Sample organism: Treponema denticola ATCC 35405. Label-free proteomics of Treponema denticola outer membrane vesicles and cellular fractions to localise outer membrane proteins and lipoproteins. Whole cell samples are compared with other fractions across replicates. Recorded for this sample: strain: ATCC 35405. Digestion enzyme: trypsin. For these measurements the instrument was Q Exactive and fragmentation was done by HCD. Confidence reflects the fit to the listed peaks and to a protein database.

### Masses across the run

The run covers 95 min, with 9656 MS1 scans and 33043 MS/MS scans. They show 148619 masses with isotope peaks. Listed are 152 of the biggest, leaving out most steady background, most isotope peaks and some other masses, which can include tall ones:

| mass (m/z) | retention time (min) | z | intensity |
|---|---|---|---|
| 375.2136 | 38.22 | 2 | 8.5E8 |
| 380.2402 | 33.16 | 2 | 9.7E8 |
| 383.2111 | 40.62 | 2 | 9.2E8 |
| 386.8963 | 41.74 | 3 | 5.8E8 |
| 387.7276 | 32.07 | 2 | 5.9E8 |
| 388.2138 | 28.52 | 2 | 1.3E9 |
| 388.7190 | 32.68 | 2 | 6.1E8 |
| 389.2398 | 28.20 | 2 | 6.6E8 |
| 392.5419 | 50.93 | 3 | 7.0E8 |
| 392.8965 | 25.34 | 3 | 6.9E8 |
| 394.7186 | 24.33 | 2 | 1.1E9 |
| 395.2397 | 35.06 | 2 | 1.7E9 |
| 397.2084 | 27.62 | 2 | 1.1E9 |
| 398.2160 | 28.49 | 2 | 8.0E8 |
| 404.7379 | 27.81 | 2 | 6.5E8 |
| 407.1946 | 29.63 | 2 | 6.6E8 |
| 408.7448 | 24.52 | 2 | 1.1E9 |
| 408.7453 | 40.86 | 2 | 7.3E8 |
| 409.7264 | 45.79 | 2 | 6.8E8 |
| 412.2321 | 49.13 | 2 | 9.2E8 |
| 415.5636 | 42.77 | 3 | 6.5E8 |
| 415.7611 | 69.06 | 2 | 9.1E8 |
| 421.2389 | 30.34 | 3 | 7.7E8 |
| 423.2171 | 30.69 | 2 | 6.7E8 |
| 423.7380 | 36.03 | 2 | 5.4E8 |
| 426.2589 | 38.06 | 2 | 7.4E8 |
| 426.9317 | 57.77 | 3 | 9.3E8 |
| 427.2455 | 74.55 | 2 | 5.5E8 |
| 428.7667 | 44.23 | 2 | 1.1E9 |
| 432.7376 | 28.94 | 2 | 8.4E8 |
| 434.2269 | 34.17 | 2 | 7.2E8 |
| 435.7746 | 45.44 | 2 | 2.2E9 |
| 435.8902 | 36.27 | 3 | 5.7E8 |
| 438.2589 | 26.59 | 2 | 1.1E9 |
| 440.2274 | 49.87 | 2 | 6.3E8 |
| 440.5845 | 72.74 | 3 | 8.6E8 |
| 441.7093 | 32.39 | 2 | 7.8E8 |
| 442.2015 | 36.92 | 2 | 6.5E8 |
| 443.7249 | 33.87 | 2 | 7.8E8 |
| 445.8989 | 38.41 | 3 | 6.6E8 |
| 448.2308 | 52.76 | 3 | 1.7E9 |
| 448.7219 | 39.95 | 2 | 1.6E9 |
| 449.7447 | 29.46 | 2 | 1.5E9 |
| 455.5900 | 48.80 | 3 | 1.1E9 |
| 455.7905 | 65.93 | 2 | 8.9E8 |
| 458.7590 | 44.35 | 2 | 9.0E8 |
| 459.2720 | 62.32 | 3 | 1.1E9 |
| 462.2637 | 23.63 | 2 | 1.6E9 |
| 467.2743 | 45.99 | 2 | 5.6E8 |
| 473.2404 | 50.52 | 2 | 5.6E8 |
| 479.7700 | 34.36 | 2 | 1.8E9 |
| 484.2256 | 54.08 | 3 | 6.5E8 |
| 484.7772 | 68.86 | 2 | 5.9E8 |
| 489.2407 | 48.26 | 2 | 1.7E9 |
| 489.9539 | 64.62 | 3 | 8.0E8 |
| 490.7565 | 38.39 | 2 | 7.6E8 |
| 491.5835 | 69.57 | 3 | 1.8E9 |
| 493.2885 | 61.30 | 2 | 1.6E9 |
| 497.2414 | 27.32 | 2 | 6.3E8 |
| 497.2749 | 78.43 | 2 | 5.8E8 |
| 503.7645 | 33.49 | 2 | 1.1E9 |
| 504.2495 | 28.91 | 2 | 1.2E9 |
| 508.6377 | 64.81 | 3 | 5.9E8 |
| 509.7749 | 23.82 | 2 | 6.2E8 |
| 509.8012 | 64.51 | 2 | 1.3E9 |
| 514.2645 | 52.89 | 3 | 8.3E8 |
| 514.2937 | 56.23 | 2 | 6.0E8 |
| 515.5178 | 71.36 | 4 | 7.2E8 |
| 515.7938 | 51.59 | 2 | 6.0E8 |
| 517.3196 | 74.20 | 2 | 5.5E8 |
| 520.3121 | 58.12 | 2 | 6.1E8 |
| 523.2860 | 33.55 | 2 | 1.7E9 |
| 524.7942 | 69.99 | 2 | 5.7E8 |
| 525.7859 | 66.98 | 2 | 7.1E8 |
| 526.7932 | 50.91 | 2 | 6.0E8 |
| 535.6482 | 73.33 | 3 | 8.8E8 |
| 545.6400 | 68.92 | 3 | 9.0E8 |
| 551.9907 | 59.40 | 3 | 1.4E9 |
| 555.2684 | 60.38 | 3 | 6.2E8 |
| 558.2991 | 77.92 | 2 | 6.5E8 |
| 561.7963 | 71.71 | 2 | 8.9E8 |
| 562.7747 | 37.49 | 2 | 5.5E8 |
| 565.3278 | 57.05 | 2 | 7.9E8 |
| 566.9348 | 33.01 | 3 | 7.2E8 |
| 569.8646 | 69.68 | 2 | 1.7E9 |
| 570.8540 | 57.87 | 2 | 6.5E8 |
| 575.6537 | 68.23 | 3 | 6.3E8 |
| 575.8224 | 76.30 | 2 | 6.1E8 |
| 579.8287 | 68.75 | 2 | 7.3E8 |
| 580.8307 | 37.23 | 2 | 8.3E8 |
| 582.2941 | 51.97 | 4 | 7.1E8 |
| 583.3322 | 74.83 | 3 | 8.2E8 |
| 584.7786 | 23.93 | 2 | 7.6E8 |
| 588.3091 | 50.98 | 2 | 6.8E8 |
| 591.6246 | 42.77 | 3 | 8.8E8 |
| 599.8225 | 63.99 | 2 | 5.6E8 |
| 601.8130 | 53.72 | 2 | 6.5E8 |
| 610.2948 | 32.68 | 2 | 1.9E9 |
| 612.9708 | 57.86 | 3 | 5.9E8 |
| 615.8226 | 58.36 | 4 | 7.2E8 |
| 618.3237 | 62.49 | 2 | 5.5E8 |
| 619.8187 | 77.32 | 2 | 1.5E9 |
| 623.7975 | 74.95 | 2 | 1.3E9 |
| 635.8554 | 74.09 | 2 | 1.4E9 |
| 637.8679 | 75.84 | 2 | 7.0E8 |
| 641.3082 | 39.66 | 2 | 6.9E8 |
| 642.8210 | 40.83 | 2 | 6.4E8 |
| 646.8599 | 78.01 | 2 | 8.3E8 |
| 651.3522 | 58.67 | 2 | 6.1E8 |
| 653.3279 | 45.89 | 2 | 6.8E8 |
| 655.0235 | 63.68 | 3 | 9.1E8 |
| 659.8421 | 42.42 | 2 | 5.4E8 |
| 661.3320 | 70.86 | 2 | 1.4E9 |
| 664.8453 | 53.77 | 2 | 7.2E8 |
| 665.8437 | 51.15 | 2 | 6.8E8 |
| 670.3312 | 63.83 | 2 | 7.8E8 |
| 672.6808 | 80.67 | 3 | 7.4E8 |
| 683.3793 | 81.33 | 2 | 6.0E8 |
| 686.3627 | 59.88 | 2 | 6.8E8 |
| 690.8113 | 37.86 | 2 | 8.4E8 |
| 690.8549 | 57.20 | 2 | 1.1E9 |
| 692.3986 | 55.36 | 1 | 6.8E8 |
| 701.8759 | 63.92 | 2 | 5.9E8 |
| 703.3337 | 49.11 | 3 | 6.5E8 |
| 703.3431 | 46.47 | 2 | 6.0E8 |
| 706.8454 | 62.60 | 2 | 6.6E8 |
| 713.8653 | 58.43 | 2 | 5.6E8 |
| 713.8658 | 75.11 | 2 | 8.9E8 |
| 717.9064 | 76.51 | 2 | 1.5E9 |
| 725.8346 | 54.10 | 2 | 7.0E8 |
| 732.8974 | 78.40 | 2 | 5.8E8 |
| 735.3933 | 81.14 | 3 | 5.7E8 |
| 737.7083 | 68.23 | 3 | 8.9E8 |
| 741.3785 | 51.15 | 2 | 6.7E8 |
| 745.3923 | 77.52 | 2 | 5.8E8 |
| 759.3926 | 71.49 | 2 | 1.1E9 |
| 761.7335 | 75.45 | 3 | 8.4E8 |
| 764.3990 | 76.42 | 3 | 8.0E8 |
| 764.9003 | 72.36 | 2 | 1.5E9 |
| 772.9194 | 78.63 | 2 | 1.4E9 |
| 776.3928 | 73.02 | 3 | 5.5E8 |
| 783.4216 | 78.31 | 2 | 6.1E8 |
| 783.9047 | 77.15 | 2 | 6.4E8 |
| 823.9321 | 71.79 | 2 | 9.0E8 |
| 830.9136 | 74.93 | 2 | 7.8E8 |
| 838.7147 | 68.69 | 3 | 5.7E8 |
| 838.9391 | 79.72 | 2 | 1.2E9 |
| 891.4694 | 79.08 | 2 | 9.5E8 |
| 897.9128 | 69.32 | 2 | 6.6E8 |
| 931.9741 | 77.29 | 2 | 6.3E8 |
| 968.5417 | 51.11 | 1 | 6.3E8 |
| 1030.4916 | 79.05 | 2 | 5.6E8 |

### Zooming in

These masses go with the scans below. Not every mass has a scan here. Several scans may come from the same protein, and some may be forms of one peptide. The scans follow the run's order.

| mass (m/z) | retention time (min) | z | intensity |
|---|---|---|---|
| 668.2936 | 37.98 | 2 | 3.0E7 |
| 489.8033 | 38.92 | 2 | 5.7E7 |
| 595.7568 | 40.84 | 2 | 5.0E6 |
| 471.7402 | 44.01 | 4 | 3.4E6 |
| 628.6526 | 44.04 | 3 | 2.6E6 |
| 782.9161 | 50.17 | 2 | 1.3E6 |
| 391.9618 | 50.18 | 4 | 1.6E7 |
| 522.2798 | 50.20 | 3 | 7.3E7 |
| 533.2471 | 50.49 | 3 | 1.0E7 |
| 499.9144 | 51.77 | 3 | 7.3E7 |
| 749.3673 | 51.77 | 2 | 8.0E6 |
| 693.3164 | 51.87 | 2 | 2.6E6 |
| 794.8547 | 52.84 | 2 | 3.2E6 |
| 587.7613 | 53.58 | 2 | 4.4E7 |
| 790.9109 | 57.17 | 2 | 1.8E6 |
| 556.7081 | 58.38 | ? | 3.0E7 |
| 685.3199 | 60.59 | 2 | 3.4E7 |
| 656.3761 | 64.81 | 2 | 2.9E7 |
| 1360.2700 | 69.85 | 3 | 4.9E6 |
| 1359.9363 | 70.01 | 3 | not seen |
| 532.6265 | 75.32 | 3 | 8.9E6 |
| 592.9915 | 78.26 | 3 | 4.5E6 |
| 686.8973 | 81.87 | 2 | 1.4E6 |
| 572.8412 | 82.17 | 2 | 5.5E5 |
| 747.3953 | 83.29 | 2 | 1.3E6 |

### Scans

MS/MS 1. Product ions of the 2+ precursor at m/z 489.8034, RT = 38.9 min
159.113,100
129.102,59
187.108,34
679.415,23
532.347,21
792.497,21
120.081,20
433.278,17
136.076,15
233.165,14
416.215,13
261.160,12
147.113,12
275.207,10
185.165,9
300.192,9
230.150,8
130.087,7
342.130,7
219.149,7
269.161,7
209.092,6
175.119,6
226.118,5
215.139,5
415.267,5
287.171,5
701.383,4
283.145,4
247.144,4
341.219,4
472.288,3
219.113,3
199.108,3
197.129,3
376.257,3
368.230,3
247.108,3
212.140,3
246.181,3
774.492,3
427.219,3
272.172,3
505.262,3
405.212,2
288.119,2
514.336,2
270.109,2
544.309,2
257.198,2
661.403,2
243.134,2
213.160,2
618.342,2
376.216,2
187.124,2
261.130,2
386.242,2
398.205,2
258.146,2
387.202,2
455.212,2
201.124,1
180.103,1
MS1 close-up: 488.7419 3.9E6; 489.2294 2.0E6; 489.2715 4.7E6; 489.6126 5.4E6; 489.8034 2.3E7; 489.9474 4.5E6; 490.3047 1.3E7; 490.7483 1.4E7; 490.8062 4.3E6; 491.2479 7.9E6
Putative IDs:
1. SVLFVGTKK [99%]
Protein: Small ribosomal subunit protein uS2 (rpsB, Q73K75)
Ions assigned: y(1) = 147.113, y(2) = 275.207, y(3) = 376.257, y(4) = 433.278, y(5) = 532.347, y(6) = 679.415, y(7) = 792.497, b(2) = 187.108, b(3) = 300.192, y(1)-H2O = 129.102, y(1)-NH3 = 130.087, y(2)-H2O = 257.198, y(4)-H2O = 415.267, y(5)-H2O = 514.336, y(6)-H2O = 661.403, y(7)-H2O = 774.492, a(2) = 159.113, int VL-CO = 185.165, int TK-H2O = 212.140, int VL = 213.160, int FV-CO = 219.149, int TK = 230.150, int LF-CO = 233.165, int FV = 247.144, int VGT = 258.146, int LF = 261.160, int GTK-H2O = 269.161, int GTK = 287.171, int VGTK = 386.242, int FVGT = 405.212, immonium F = 120.081

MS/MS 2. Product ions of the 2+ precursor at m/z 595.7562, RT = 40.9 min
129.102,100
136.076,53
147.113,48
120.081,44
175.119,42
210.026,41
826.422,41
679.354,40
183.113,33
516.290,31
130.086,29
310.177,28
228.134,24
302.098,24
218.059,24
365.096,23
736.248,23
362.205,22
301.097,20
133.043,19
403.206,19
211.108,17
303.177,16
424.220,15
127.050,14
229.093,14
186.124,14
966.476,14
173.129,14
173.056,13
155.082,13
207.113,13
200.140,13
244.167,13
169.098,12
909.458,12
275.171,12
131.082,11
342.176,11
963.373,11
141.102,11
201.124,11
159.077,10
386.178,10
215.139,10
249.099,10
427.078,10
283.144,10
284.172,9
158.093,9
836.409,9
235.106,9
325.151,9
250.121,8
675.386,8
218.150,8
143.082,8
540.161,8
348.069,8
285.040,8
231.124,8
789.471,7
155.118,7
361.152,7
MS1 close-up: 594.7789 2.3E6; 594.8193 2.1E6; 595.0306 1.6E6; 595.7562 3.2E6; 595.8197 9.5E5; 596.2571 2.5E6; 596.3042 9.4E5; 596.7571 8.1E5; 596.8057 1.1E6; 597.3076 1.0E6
Putative IDs:
1. C[Carbamidomethyl]GM[Oxidation]FYINNR [99%]
Protein: Small ribosomal subunit protein uS2 (rpsB, Q73K75)
Ions assigned: y(1) = 175.119, y(3) = 403.206, y(4) = 516.290, y(5) = 679.354, y(6) = 826.422, b(2) = 218.059, b(3) = 365.096, y(1)-NH3 = 158.093, y(3)-NH3 = 386.178, y(7)-CH4SO = 909.458, y(8)-CH4SO = 966.476, b(3)-CH4SO = 301.097, a(1) = 133.043, int INN = 342.176, immonium F = 120.081, immonium Y = 136.076

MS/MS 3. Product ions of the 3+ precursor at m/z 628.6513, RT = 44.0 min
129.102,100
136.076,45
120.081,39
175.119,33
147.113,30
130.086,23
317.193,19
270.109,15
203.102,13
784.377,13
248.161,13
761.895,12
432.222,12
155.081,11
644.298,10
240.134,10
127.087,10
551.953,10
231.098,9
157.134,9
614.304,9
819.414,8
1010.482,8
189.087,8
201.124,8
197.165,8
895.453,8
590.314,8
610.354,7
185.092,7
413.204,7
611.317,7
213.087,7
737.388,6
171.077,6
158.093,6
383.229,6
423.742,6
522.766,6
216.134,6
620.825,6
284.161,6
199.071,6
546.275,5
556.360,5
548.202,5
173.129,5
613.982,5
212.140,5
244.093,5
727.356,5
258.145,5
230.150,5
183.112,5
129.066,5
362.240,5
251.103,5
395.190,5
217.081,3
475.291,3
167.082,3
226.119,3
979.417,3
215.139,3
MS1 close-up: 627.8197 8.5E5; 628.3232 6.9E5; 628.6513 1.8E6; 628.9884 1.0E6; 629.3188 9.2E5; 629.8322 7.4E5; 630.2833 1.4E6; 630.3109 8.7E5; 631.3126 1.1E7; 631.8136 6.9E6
Putative IDs:
1. KIEKM[Oxidation]EVDGTFDNLTK [90%]
Protein: Small ribosomal subunit protein uS2 (rpsB, Q73K75)
Ions assigned: y(1) = 147.113, y(2) = 248.161, y(4) = 475.291, y(5) = 590.314, y(6) = 737.388, y(8) = 895.453, y(9) = 1010.482, y(1)-H2O = 129.102, y(1)-NH3 = 130.086, y(2)-H2O = 230.150, y(10)-H2O++ = 546.275, immonium F = 120.081

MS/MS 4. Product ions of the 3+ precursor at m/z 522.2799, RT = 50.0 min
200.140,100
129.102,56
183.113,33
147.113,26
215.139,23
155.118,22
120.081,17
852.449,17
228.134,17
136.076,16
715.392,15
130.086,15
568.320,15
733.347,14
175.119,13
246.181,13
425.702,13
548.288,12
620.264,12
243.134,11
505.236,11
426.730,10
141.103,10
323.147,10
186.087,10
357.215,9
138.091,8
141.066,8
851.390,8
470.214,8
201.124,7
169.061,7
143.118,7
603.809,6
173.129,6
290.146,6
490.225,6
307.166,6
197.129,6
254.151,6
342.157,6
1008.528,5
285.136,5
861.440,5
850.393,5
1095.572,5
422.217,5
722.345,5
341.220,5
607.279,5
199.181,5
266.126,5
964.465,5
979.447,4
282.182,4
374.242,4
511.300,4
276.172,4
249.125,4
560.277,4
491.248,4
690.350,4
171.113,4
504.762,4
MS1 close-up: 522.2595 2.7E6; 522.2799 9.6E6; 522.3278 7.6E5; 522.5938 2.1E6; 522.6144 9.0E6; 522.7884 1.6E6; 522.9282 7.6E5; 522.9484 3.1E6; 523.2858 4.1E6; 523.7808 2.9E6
Putative IDs:
1. NLLESGVHFGHQVK [99%]
Protein: Small ribosomal subunit protein uS2 (rpsB, Q73K75)
Ions assigned: y(1) = 147.113, y(2) = 246.181, y(3) = 374.242, y(4) = 511.300, y(5) = 568.320, y(6) = 715.392, y(7) = 852.449, y(7)++ = 426.730, y(9) = 1008.528, y(10) = 1095.572, y(10)++ = 548.288, b(2) = 228.134, b(3) = 341.220, y(1)-H2O = 129.102, y(1)-NH3 = 130.086, y(3)-NH3 = 357.215, y(11)-H2O++ = 603.809, a(2) = 200.140, int LE-CO = 215.139, int LE = 243.134, int HQ = 266.126, int HF = 285.136, int GHQ = 323.147, int HFG = 342.157, int GHQV = 422.217, int FGHQ = 470.214, immonium F = 120.081

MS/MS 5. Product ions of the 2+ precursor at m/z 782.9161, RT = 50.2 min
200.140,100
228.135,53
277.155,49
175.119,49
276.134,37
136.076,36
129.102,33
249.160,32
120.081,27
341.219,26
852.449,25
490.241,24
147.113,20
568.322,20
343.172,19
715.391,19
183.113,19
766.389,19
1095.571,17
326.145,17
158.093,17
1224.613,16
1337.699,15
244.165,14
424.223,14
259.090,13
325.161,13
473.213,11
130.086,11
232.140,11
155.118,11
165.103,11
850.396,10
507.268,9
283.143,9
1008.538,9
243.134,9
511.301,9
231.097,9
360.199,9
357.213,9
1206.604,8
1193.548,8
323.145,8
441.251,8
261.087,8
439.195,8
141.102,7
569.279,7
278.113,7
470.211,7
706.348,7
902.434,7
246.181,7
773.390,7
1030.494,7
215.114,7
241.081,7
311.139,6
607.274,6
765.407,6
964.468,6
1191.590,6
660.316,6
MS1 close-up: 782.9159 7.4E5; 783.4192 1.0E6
Same neutral mass as scan 4, at another charge and at about the same time. Recurring here: scan 4's y(1), y(2), y(4), y(5), y(6), y(7), y(9) and y(10).
Putative IDs:
1. NLLESGVHFGHQVK [99%]
Protein: Small ribosomal subunit protein uS2 (rpsB, Q73K75)
Ions assigned: y(1) = 147.113, y(2) = 246.181, y(4) = 511.301, y(5) = 568.322, y(6) = 715.391, y(7) = 852.449, y(9) = 1008.538, y(10) = 1095.571, y(11) = 1224.613, y(12) = 1337.699, b(2) = 228.135, b(3) = 341.219, b(11) = 1191.590, y(1)-H2O = 129.102, y(1)-NH3 = 130.086, y(3)-NH3 = 357.213, y(11)-H2O = 1206.604, a(2) = 200.140, int GHQ = 323.145, immonium F = 120.081

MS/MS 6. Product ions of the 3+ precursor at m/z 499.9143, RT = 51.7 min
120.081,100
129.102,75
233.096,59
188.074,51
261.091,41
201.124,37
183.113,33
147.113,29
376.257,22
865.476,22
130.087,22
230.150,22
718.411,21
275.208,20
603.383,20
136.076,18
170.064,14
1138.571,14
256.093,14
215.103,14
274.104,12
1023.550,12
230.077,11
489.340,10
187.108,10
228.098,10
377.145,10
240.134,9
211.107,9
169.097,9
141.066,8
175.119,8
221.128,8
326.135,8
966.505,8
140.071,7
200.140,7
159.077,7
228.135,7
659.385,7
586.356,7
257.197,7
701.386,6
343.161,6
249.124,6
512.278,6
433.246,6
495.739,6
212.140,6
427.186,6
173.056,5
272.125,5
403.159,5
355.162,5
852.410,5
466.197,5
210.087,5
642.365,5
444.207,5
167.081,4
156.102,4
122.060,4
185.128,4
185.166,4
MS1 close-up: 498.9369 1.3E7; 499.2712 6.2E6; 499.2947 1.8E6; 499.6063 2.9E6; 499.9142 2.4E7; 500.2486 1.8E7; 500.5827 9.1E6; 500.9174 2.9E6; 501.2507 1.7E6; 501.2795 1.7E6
Putative IDs:
1. MEVDGTFDNLTKK [99%]
Protein: Small ribosomal subunit protein uS2 (rpsB, Q73K75)
Ions assigned: y(1) = 147.113, y(2) = 275.208, y(3) = 376.257, y(4) = 489.340, y(5) = 603.383, y(6) = 718.411, y(7) = 865.476, y(7)++ = 433.246, y(9) = 1023.550, y(9)++ = 512.278, y(10) = 1138.571, b(2) = 261.091, y(1)-H2O = 129.102, y(1)-NH3 = 130.087, y(2)-H2O = 257.197, y(5)-NH3 = 586.356, y(6)-NH3 = 701.386, a(2) = 233.096, int GT-H2O = 141.066, int GT = 159.077, int DG = 173.056, int VD-CO = 187.108, int NL-CO = 200.140, int TK-H2O = 212.140, int VD = 215.103, int TF-CO = 221.128, int NL = 228.135, int DN = 230.077, int TK = 230.150, int TF = 249.124, int DGT-H2O = 256.093, int VDG = 272.125, int DGT = 274.104, int DNL = 343.161, int FDN = 377.145, int DNLT = 444.207, immonium F = 120.081

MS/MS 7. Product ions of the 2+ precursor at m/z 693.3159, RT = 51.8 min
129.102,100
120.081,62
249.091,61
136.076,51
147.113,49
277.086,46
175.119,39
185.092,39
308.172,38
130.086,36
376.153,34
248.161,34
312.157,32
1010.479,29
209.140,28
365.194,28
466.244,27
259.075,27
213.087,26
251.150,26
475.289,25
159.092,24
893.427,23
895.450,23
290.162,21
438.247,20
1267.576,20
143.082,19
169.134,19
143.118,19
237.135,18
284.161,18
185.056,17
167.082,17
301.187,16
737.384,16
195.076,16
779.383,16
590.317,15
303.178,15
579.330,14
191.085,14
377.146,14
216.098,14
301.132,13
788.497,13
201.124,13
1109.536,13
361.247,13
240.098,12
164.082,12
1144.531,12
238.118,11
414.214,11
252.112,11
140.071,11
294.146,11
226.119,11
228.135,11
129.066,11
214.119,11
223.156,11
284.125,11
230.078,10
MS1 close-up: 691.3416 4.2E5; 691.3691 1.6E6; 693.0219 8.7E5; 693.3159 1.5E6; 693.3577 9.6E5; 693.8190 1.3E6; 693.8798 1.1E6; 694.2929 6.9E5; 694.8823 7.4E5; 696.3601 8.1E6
Against scan 3, this peptide measures about 498.31 Da lighter. Shared peaks include that scan's y(1), y(2), y(4), y(5), y(6), y(8) and y(9).
Putative IDs:
1. M[Oxidation]EVDGTFDNLTK [99%]
Protein: Small ribosomal subunit protein uS2 (rpsB, Q73K75)
Ions assigned: y(1) = 147.113, y(2) = 248.161, y(3) = 361.247, y(4) = 475.289, y(5) = 590.317, y(6) = 737.384, y(8) = 895.450, y(9) = 1010.479, b(2) = 277.086, b(3) = 376.153, y(1)-H2O = 129.102, y(1)-NH3 = 130.086, b(2)-CH4SO = 213.087, b(2)-H2O = 259.075, b(3)-CH4SO = 312.157, a(2) = 249.091, int FDN = 377.146, immonium F = 120.081

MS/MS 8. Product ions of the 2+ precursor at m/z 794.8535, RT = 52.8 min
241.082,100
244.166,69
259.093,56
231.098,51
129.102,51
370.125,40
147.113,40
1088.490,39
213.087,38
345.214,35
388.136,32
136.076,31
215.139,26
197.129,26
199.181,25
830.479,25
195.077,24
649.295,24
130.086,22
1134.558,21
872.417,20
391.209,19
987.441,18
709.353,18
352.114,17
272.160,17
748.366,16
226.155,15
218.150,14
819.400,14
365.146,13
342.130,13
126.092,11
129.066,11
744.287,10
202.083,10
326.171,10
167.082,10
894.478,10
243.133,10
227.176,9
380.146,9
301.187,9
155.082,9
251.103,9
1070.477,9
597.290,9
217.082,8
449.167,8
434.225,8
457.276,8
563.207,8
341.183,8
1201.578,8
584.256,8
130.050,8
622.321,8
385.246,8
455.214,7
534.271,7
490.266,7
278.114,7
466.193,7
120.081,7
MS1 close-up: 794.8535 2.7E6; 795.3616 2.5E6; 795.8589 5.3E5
Putative IDs:
1. EEEITDYSNYTPK [99%]
Protein: Small ribosomal subunit protein uS2 (rpsB, Q73K75)
Ions assigned: y(1) = 147.113, y(2) = 244.166, y(3) = 345.214, y(5) = 622.321, y(6) = 709.353, y(7) = 872.417, y(8) = 987.441, y(9) = 1088.490, y(10) = 1201.578, b(2) = 259.093, b(3) = 388.136, y(1)-H2O = 129.102, y(1)-NH3 = 130.086, y(2)-H2O = 226.155, y(4)-H2O = 490.266, y(9)-H2O = 1070.477, b(2)-H2O = 241.082, b(3)-H2O = 370.125, b(5)-H2O = 584.256, a(2) = 231.098, int IT-H2O = 197.129, int SN = 202.083, int IT = 215.139, int TD = 217.082, int EI = 243.133, int YS = 251.103, int NY = 278.114, int YSN = 365.146, int TDY = 380.146, int SNYT = 466.193, immonium Y = 136.076

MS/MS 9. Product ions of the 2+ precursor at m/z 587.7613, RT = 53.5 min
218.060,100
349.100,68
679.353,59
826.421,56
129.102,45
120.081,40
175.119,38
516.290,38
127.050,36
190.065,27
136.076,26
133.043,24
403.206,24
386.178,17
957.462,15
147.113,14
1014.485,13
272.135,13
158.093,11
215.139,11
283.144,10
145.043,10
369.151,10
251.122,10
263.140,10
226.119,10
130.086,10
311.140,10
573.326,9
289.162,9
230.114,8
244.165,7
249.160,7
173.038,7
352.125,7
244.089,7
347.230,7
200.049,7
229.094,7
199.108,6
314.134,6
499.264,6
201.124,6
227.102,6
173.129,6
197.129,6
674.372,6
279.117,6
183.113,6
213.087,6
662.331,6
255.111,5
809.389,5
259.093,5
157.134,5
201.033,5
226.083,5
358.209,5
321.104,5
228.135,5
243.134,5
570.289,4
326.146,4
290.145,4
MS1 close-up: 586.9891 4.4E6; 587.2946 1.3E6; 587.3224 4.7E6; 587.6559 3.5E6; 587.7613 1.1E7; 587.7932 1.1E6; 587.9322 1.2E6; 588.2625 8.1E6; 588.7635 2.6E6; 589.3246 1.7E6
Against scan 2, this peptide measures about 15.99 Da lighter. Recurring here: that scan's b(2), y(1), y(3), y(4), y(5) and y(6). Moved by the same mass: that scan's b(3) to 349.100.
Putative IDs:
1. C[Carbamidomethyl]GMFYINNR [99%]
Protein: Small ribosomal subunit protein uS2 (rpsB, Q73K75)
Ions assigned: y(1) = 175.119, y(2) = 289.162, y(3) = 403.206, y(4) = 516.290, y(5) = 679.353, y(6) = 826.421, y(7) = 957.462, y(8) = 1014.485, b(2) = 218.060, b(3) = 349.100, y(1)-NH3 = 158.093, y(2)-NH3 = 272.135, y(3)-NH3 = 386.178, y(4)-NH3 = 499.264, y(5)-NH3 = 662.331, y(6)-NH3 = 809.389, b(2)-H2O = 200.049, a(1) = 133.043, a(2) = 190.065, a(3) = 321.104, int IN = 228.135, int NN = 229.094, int MF-CO = 251.122, int MF = 279.117, int FY-CO = 283.144, int FY = 311.140, immonium F = 120.081, immonium Y = 136.076

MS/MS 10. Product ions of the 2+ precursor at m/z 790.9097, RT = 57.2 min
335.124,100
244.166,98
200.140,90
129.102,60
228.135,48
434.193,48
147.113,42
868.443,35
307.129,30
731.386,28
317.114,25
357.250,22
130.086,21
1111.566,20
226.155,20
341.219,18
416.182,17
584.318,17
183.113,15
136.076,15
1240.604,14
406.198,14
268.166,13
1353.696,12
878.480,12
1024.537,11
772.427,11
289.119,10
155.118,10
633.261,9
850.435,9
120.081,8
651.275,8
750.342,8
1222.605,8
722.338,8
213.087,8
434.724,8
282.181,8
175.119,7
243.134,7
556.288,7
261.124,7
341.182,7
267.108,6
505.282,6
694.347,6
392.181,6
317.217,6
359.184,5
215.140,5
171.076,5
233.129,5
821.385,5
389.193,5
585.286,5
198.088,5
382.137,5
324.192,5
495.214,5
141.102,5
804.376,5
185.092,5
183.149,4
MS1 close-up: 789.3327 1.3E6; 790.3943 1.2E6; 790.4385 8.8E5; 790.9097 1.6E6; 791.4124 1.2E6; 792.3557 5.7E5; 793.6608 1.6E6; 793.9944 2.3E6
Putative IDs:
1. NLLESGVHFGH[Oxidation]QVK [35%]
2. none of these [65%]
Protein: Small ribosomal subunit protein uS2 (rpsB, Q73K75), if the peptide is right
Ions assigned: y(1) = 147.113, y(5) = 584.318, y(6) = 731.386, y(7) = 868.443, y(7)++ = 434.724, y(9) = 1024.537, y(10) = 1111.566, y(10)++ = 556.288, y(11) = 1240.604, y(12) = 1353.696, b(2) = 228.135, b(3) = 341.219, b(8) = 850.435, y(1)-H2O = 129.102, y(1)-NH3 = 130.086, y(11)-H2O = 1222.605, b(3)-NH3 = 324.192, a(2) = 200.140, int HFGH[Oxidation] = 495.214, immonium F = 120.081

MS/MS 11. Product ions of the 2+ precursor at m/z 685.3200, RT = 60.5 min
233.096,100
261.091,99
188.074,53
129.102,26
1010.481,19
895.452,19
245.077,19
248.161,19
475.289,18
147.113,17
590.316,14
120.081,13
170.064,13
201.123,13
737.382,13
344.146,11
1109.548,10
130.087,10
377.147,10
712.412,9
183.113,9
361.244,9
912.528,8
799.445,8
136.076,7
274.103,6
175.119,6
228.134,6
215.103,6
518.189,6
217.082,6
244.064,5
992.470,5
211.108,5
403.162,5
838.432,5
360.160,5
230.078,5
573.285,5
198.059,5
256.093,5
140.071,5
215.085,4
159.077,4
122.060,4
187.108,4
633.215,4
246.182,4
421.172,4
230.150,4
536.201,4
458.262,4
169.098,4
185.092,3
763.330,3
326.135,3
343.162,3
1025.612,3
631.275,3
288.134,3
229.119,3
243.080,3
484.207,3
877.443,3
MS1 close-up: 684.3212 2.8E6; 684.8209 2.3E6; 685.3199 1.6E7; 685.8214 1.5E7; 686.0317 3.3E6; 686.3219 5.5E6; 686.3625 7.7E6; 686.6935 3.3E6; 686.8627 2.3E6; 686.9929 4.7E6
Against scan 7, this peptide measures about 15.99 Da lighter. The peaks in common include that scan's y(1), y(2), y(3), y(4), y(5), y(6), y(8) and y(9). Moved by the same mass: scan 7's b(2) to 261.091, b(3) to 360.160.
Putative IDs:
1. MEVDGTFDNLTK [99%]
Protein: Small ribosomal subunit protein uS2 (rpsB, Q73K75)
Ions assigned: y(1) = 147.113, y(2) = 248.161, y(3) = 361.244, y(4) = 475.289, y(5) = 590.316, y(6) = 737.382, y(7) = 838.432, y(8) = 895.452, y(9) = 1010.481, y(10) = 1109.548, b(2) = 261.091, b(3) = 360.160, y(1)-H2O = 129.102, y(1)-NH3 = 130.087, y(2)-H2O = 230.150, y(4)-NH3 = 458.262, y(5)-NH3 = 573.285, y(8)-H2O = 877.443, y(9)-H2O = 992.470, b(2)-H2O = 243.080, a(2) = 233.096, int GT = 159.077, int VD-CO = 187.108, int EV-CO = 201.123, int EV-H2O = 211.108, int VD = 215.103, int NL = 228.134, int EV = 229.119, int DN = 230.078, int DGT-H2O = 256.093, int DGT = 274.103, int EVD-H2O = 326.135, int DNL = 343.162, int EVD = 344.146, int FDN = 377.147, int DGTF = 421.172, immonium F = 120.081

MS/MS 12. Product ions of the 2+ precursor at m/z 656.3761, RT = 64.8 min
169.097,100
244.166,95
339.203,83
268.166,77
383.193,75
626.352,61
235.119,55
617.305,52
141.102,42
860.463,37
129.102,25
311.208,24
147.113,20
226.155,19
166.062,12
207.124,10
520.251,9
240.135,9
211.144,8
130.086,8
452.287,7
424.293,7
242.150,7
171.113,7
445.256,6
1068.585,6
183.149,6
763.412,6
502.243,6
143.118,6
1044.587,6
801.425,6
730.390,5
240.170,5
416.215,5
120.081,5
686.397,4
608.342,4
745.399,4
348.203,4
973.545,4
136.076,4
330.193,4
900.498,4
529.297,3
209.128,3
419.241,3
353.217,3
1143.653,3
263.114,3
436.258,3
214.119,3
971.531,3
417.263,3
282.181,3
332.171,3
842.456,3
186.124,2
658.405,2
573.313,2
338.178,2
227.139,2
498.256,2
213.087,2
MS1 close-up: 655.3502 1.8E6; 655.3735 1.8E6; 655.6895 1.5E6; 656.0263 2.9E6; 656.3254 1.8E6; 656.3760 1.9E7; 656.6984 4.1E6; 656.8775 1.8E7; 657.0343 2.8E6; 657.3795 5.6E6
Putative IDs: unidentified

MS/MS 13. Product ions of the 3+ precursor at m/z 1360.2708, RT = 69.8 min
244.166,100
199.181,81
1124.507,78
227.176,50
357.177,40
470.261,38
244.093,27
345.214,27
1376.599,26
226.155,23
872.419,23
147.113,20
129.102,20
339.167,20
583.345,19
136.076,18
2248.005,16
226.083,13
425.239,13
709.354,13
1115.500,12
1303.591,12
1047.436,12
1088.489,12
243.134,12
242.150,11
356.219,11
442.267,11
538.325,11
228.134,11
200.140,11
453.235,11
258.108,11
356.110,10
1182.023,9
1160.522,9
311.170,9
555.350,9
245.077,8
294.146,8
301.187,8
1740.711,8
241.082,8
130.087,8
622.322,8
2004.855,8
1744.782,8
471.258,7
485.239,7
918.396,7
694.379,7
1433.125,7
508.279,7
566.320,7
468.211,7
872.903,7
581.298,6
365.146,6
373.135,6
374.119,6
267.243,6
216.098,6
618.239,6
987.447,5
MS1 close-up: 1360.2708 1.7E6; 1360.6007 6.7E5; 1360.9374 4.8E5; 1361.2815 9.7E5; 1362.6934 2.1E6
Putative IDs:
1. IIENLQEDEESGDSGVDPYQDREEEITDYSNYTPK selected as M+1 [98%]
Protein: Small ribosomal subunit protein uS2 (rpsB, Q73K75)
Ions assigned: y(1) = 147.113, y(2) = 244.166, y(3) = 345.214, y(4) = 508.279, y(5) = 622.322, y(6) = 709.354, y(7) = 872.419, y(8) = 987.447, y(9) = 1088.489, y(14)++ = 872.903, y(18) = 2248.005, y(18)++ = 1124.507, y(19)++ = 1182.023, y(22)++ = 1303.591, y(25)++ = 1433.125, b(2) = 227.176, b(3) = 356.219, b(4) = 470.261, b(5) = 583.345, y(1)-H2O = 129.102, y(1)-NH3 = 130.087, y(2)-H2O = 226.155, y(18)-H2O++ = 1115.500, b(4)-NH3 = 453.235, b(5)-NH3 = 566.320, b(6)-NH3 = 694.379, a(2) = 199.181, a(4) = 442.267, a(5) = 555.350, int NL-CO = 200.140, int EN-CO = 216.098, int EN-H2O = 226.083, int NL = 228.134, int LQ = 242.150, int IE = 243.134, int EN = 244.093, int ED = 245.077, int QE = 258.108, int IEN-H2O = 339.167, int EDE-H2O = 356.110, int IEN = 357.177, int YSN = 365.146, int QED = 373.135, int EDE = 374.119, int ENLQ = 485.239, immonium Y = 136.076

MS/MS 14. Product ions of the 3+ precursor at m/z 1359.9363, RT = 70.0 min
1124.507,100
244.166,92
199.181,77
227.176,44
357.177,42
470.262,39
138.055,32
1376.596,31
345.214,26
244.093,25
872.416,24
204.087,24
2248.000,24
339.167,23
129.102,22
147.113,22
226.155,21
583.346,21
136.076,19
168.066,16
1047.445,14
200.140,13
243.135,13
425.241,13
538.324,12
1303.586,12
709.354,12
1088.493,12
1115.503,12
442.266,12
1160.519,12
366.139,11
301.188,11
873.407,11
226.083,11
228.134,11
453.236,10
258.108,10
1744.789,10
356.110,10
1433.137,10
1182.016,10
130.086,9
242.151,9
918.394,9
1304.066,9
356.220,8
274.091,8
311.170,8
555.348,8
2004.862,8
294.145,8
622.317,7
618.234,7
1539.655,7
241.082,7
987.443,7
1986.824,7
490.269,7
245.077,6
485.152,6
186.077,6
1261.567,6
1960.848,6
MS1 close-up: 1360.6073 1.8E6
Compared with scan 8, this peptide measures about 2489.09 Da heavier. Shared peaks include that scan's y(1), y(2), y(3), y(5), y(6), y(7), y(8) and y(9).
Putative IDs:
1. IIENLQEDEESGDSGVDPYQDREEEITDYSNYTPK [99%]
Protein: Small ribosomal subunit protein uS2 (rpsB, Q73K75)
Ions assigned: y(1) = 147.113, y(2) = 244.166, y(3) = 345.214, y(5) = 622.317, y(6) = 709.354, y(7) = 872.416, y(8) = 987.443, y(9) = 1088.493, y(18) = 2248.000, y(18)++ = 1124.507, y(19)++ = 1182.016, y(22)++ = 1303.586, b(2) = 227.176, b(3) = 356.220, b(4) = 470.262, b(5) = 583.346, y(1)-H2O = 129.102, y(1)-NH3 = 130.086, y(2)-H2O = 226.155, y(4)-H2O = 490.269, y(18)-H2O++ = 1115.503, b(4)-NH3 = 453.236, a(2) = 199.181, a(4) = 442.266, a(5) = 555.348, int NL-CO = 200.140, int EN-H2O = 226.083, int NL = 228.134, int LQ = 242.151, int IE = 243.135, int EN = 244.093, int ED = 245.077, int QE = 258.108, int IEN-H2O = 339.167, int IEN = 357.177, immonium Y = 136.076

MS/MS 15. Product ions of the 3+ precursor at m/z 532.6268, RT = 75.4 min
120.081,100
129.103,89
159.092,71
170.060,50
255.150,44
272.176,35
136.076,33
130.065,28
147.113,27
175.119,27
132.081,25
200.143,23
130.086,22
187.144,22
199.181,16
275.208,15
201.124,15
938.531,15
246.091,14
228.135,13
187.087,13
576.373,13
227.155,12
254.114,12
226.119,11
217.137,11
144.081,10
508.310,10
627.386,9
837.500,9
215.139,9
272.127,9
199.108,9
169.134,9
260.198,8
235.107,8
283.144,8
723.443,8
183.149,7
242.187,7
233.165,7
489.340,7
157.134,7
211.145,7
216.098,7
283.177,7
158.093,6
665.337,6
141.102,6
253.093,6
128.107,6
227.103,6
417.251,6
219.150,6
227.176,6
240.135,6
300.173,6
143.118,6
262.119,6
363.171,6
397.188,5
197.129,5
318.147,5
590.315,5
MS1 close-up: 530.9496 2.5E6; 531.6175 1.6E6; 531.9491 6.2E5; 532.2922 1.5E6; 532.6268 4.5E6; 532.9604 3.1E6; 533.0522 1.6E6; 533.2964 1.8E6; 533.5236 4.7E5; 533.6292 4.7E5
Putative IDs:
1. WLGGMLTNFSTIKK [99%]
Protein: Small ribosomal subunit protein uS2 (rpsB, Q73K75)
Ions assigned: y(1) = 147.113, y(2) = 275.208, y(4) = 489.340, y(5) = 576.373, y(6) = 723.443, y(8) = 938.531, b(2) = 300.173, y(1)-H2O = 129.103, y(1)-NH3 = 130.086, a(2) = 272.176, int LGG = 228.135, int GGM = 246.091, immonium F = 120.081, immonium W = 159.092

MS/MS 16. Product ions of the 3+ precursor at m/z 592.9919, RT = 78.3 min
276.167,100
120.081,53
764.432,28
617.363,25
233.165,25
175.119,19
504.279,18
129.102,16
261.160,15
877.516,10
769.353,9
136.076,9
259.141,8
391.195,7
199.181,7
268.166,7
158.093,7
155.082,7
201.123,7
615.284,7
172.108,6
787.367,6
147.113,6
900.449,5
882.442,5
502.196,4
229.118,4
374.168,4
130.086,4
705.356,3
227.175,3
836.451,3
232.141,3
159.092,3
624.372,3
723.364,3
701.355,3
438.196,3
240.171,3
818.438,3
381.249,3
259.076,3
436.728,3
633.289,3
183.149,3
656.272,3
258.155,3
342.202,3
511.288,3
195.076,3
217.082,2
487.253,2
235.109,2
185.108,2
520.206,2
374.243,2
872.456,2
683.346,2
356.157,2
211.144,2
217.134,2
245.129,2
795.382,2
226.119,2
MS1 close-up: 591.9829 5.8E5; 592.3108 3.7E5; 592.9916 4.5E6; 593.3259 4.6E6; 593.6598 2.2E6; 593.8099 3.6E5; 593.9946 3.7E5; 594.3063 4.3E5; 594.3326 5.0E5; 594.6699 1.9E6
Putative IDs:
1. EM[Oxidation]KDLPGILFIIDTR [99%]
Protein: Small ribosomal subunit protein uS2 (rpsB, Q73K75)
Ions assigned: y(1) = 175.119, y(2) = 276.167, y(3) = 391.195, y(4) = 504.279, y(5) = 617.363, y(6) = 764.432, y(7) = 877.516, b(4) = 520.206, b(5) = 633.289, b(7) = 787.367, b(8) = 900.449, y(1)-NH3 = 158.093, y(2)-H2O = 258.155, y(2)-NH3 = 259.141, y(3)-NH3 = 374.168, y(4)-NH3 = 487.253, b(2)-H2O = 259.076, b(4)-H2O = 502.196, b(5)-H2O = 615.284, b(7)-CH4SO = 723.364, b(7)-H2O = 769.353, b(8)-CH4SO = 836.451, b(8)-H2O = 882.442, a(8) = 872.456, int PG = 155.082, int LP-CO = 183.149, int IL-CO = 199.181, int DL-CO = 201.123, int LP = 211.144, int DT = 217.082, int IL = 227.175, int DL = 229.118, int LF-CO = 233.165, int LF = 261.160, int LPG = 268.166, int IID = 342.202, int ILF = 374.243, int LPGI = 381.249, immonium F = 120.081

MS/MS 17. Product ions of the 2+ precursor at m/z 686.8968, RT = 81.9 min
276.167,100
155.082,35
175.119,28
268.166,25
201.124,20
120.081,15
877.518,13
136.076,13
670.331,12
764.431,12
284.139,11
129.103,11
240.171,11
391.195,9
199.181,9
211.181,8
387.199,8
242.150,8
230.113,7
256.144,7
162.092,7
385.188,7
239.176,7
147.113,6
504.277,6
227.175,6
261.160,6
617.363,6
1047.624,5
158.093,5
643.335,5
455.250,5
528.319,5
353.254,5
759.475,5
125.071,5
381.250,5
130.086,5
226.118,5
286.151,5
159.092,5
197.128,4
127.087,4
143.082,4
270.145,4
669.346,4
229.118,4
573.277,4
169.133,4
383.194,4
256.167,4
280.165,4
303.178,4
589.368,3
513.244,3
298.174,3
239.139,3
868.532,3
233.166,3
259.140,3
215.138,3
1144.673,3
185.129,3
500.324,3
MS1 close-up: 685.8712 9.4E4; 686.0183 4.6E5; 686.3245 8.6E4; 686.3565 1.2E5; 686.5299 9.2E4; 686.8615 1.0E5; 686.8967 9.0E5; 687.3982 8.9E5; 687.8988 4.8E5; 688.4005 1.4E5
Relative to scan 16, this peptide measures about 404.17 Da lighter. Recurring here: that scan's y(1), y(2), y(3), y(4), y(5), y(6) and y(7). Shifted by that mass: scan 16's b(5) to 229.118 (b(2) here), b(7) to 383.194 (b(4) here).
Putative IDs:
1. DLPGILFIIDTR [99%]
Protein: Small ribosomal subunit protein uS2 (rpsB, Q73K75)
Ions assigned: y(1) = 175.119, y(2) = 276.167, y(3) = 391.195, y(4) = 504.277, y(5) = 617.363, y(6) = 764.431, y(7) = 877.518, y(9) = 1047.624, y(10) = 1144.673, b(2) = 229.118, b(4) = 383.194, y(1)-NH3 = 158.093, y(2)-NH3 = 259.140, a(2) = 201.124, a(3) = 298.174, int PG-CO = 127.087, int PG = 155.082, int IL-CO = 199.181, int IL = 227.175, int LF-CO = 233.166, int LF = 261.160, int LPG = 268.166, int LPGI = 381.250, int PGILF = 528.319, immonium F = 120.081

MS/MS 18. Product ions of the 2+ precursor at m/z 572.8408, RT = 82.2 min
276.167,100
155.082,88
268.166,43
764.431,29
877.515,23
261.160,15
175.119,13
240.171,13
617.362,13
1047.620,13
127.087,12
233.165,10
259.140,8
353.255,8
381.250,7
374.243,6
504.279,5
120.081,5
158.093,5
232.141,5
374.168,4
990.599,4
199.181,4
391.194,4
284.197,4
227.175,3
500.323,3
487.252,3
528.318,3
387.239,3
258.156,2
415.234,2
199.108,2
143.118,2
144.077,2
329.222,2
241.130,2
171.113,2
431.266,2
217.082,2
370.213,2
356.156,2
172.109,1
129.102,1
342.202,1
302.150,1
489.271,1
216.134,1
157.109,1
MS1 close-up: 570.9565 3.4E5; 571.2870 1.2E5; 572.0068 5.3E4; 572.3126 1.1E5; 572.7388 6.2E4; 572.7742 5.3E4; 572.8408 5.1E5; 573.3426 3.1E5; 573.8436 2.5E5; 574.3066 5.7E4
Against scan 17, the neutral mass is about 228.11 Da lighter. Recurring here: that scan's y(1), y(2), y(3), y(4), y(5), y(6), y(7) and y(9). Shifted by that mass: scan 17's b(4) to 155.082 (b(2) here).
Putative IDs:
1. PGILFIIDTR [99%]
Protein: Small ribosomal subunit protein uS2 (rpsB, Q73K75)
Ions assigned: y(1) = 175.119, y(2) = 276.167, y(3) = 391.194, y(4) = 504.279, y(5) = 617.362, y(6) = 764.431, y(7) = 877.515, y(8) = 990.599, y(9) = 1047.620, b(2) = 155.082, b(3) = 268.166, b(4) = 381.250, b(5) = 528.318, y(1)-H2O = 157.109, y(1)-NH3 = 158.093, y(2)-H2O = 258.156, y(2)-NH3 = 259.140, y(3)-NH3 = 374.168, y(4)-NH3 = 487.252, a(2) = 127.087, a(3) = 240.171, a(4) = 353.255, a(5) = 500.323, int GI-CO = 143.118, int GI = 171.113, int IL-CO = 199.181, int DT = 217.082, int IL = 227.175, int LF-CO = 233.165, int LF = 261.160, int GIL = 284.197, int IID = 342.202, int ILF = 374.243, int GILF = 431.266, int FIID = 489.271, immonium F = 120.081

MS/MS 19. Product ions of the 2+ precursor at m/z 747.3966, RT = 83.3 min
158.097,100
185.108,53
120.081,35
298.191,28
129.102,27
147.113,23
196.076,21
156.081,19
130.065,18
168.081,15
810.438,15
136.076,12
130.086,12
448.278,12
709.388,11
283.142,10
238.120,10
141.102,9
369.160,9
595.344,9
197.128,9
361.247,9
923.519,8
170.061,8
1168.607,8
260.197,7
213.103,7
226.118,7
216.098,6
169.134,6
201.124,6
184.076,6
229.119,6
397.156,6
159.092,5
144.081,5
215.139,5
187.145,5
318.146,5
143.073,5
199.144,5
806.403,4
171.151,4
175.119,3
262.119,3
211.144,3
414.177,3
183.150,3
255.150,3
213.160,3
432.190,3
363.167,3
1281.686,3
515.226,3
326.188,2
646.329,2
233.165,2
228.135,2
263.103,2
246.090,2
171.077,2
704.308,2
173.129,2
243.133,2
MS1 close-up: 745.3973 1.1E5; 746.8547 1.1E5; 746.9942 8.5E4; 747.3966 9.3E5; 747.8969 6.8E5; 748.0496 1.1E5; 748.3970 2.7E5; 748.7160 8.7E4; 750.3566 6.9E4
Putative IDs:
1. [Delta:H(2)C(2)]-WLGGMLTNFSTIK [90%]
Protein: Small ribosomal subunit protein uS2 (rpsB, Q73K75)
Ions assigned: y(1) = 147.113, y(2) = 260.197, y(3) = 361.247, y(4) = 448.278, y(5) = 595.344, y(6) = 709.388, y(7) = 810.438, y(8) = 923.519, y(11) = 1168.607, y(12) = 1281.686, b(1) = 213.103, b(2) = 326.188, y(1)-H2O = 129.102, y(1)-NH3 = 130.086, a(1) = 185.108, a(2) = 298.191, int LGG = 228.135, int GGM = 246.090, int TNF = 363.167, immonium F = 120.081, immonium W = 159.092

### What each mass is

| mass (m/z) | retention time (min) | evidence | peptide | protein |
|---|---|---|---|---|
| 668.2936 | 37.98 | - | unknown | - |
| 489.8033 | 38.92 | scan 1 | SVLFVGTKK | rpsB |
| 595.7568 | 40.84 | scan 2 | C[Carbamidomethyl]GM[Oxidation]FYINNR | rpsB |
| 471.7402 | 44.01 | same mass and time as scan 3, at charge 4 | KIEKM[Oxidation]EVDGTFDNLTK | rpsB |
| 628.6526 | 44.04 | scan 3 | KIEKM[Oxidation]EVDGTFDNLTK | rpsB |
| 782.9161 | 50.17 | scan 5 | NLLESGVHFGHQVK | rpsB |
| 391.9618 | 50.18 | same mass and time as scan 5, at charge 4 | NLLESGVHFGHQVK | rpsB |
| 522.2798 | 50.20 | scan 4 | NLLESGVHFGHQVK | rpsB |
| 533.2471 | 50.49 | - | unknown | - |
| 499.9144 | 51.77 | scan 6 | MEVDGTFDNLTKK | rpsB |
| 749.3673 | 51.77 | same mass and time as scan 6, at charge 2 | MEVDGTFDNLTKK | rpsB |
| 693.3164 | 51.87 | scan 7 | M[Oxidation]EVDGTFDNLTK | rpsB |
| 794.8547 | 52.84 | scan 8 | EEEITDYSNYTPK | rpsB |
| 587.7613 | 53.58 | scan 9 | C[Carbamidomethyl]GMFYINNR | rpsB |
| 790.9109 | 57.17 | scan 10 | NLLESGVHFGH[Oxidation]QVK (only a guess) | rpsB, if the peptide is right |
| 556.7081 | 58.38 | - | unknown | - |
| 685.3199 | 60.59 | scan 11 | MEVDGTFDNLTK | rpsB |
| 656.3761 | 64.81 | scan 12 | unknown | - |
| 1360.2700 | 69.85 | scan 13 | IIENLQEDEESGDSGVDPYQDREEEITDYSNYTPK selected as M+1 | rpsB |
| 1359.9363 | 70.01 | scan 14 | IIENLQEDEESGDSGVDPYQDREEEITDYSNYTPK | rpsB |
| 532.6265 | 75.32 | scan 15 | WLGGMLTNFSTIKK | rpsB |
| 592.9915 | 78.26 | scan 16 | EM[Oxidation]KDLPGILFIIDTR | rpsB |
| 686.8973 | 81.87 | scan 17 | DLPGILFIIDTR | rpsB |
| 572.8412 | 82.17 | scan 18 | PGILFIIDTR | rpsB |
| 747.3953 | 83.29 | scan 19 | [Delta:H(2)C(2)]-WLGGMLTNFSTIK | rpsB |

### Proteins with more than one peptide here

- Scans 1, 2, 3, 4, 5, 6, 7, 8, 9, 11, 13, 14, 15, 16, 17, 18 and 19: 13 peptides of Small ribosomal subunit protein uS2 (rpsB, Q73K75). These scans cover residues 8-21, 66-74, 87-109, 116-132, 153-167 and 232-266 of its 291 residues. Scan 10 may belong here too.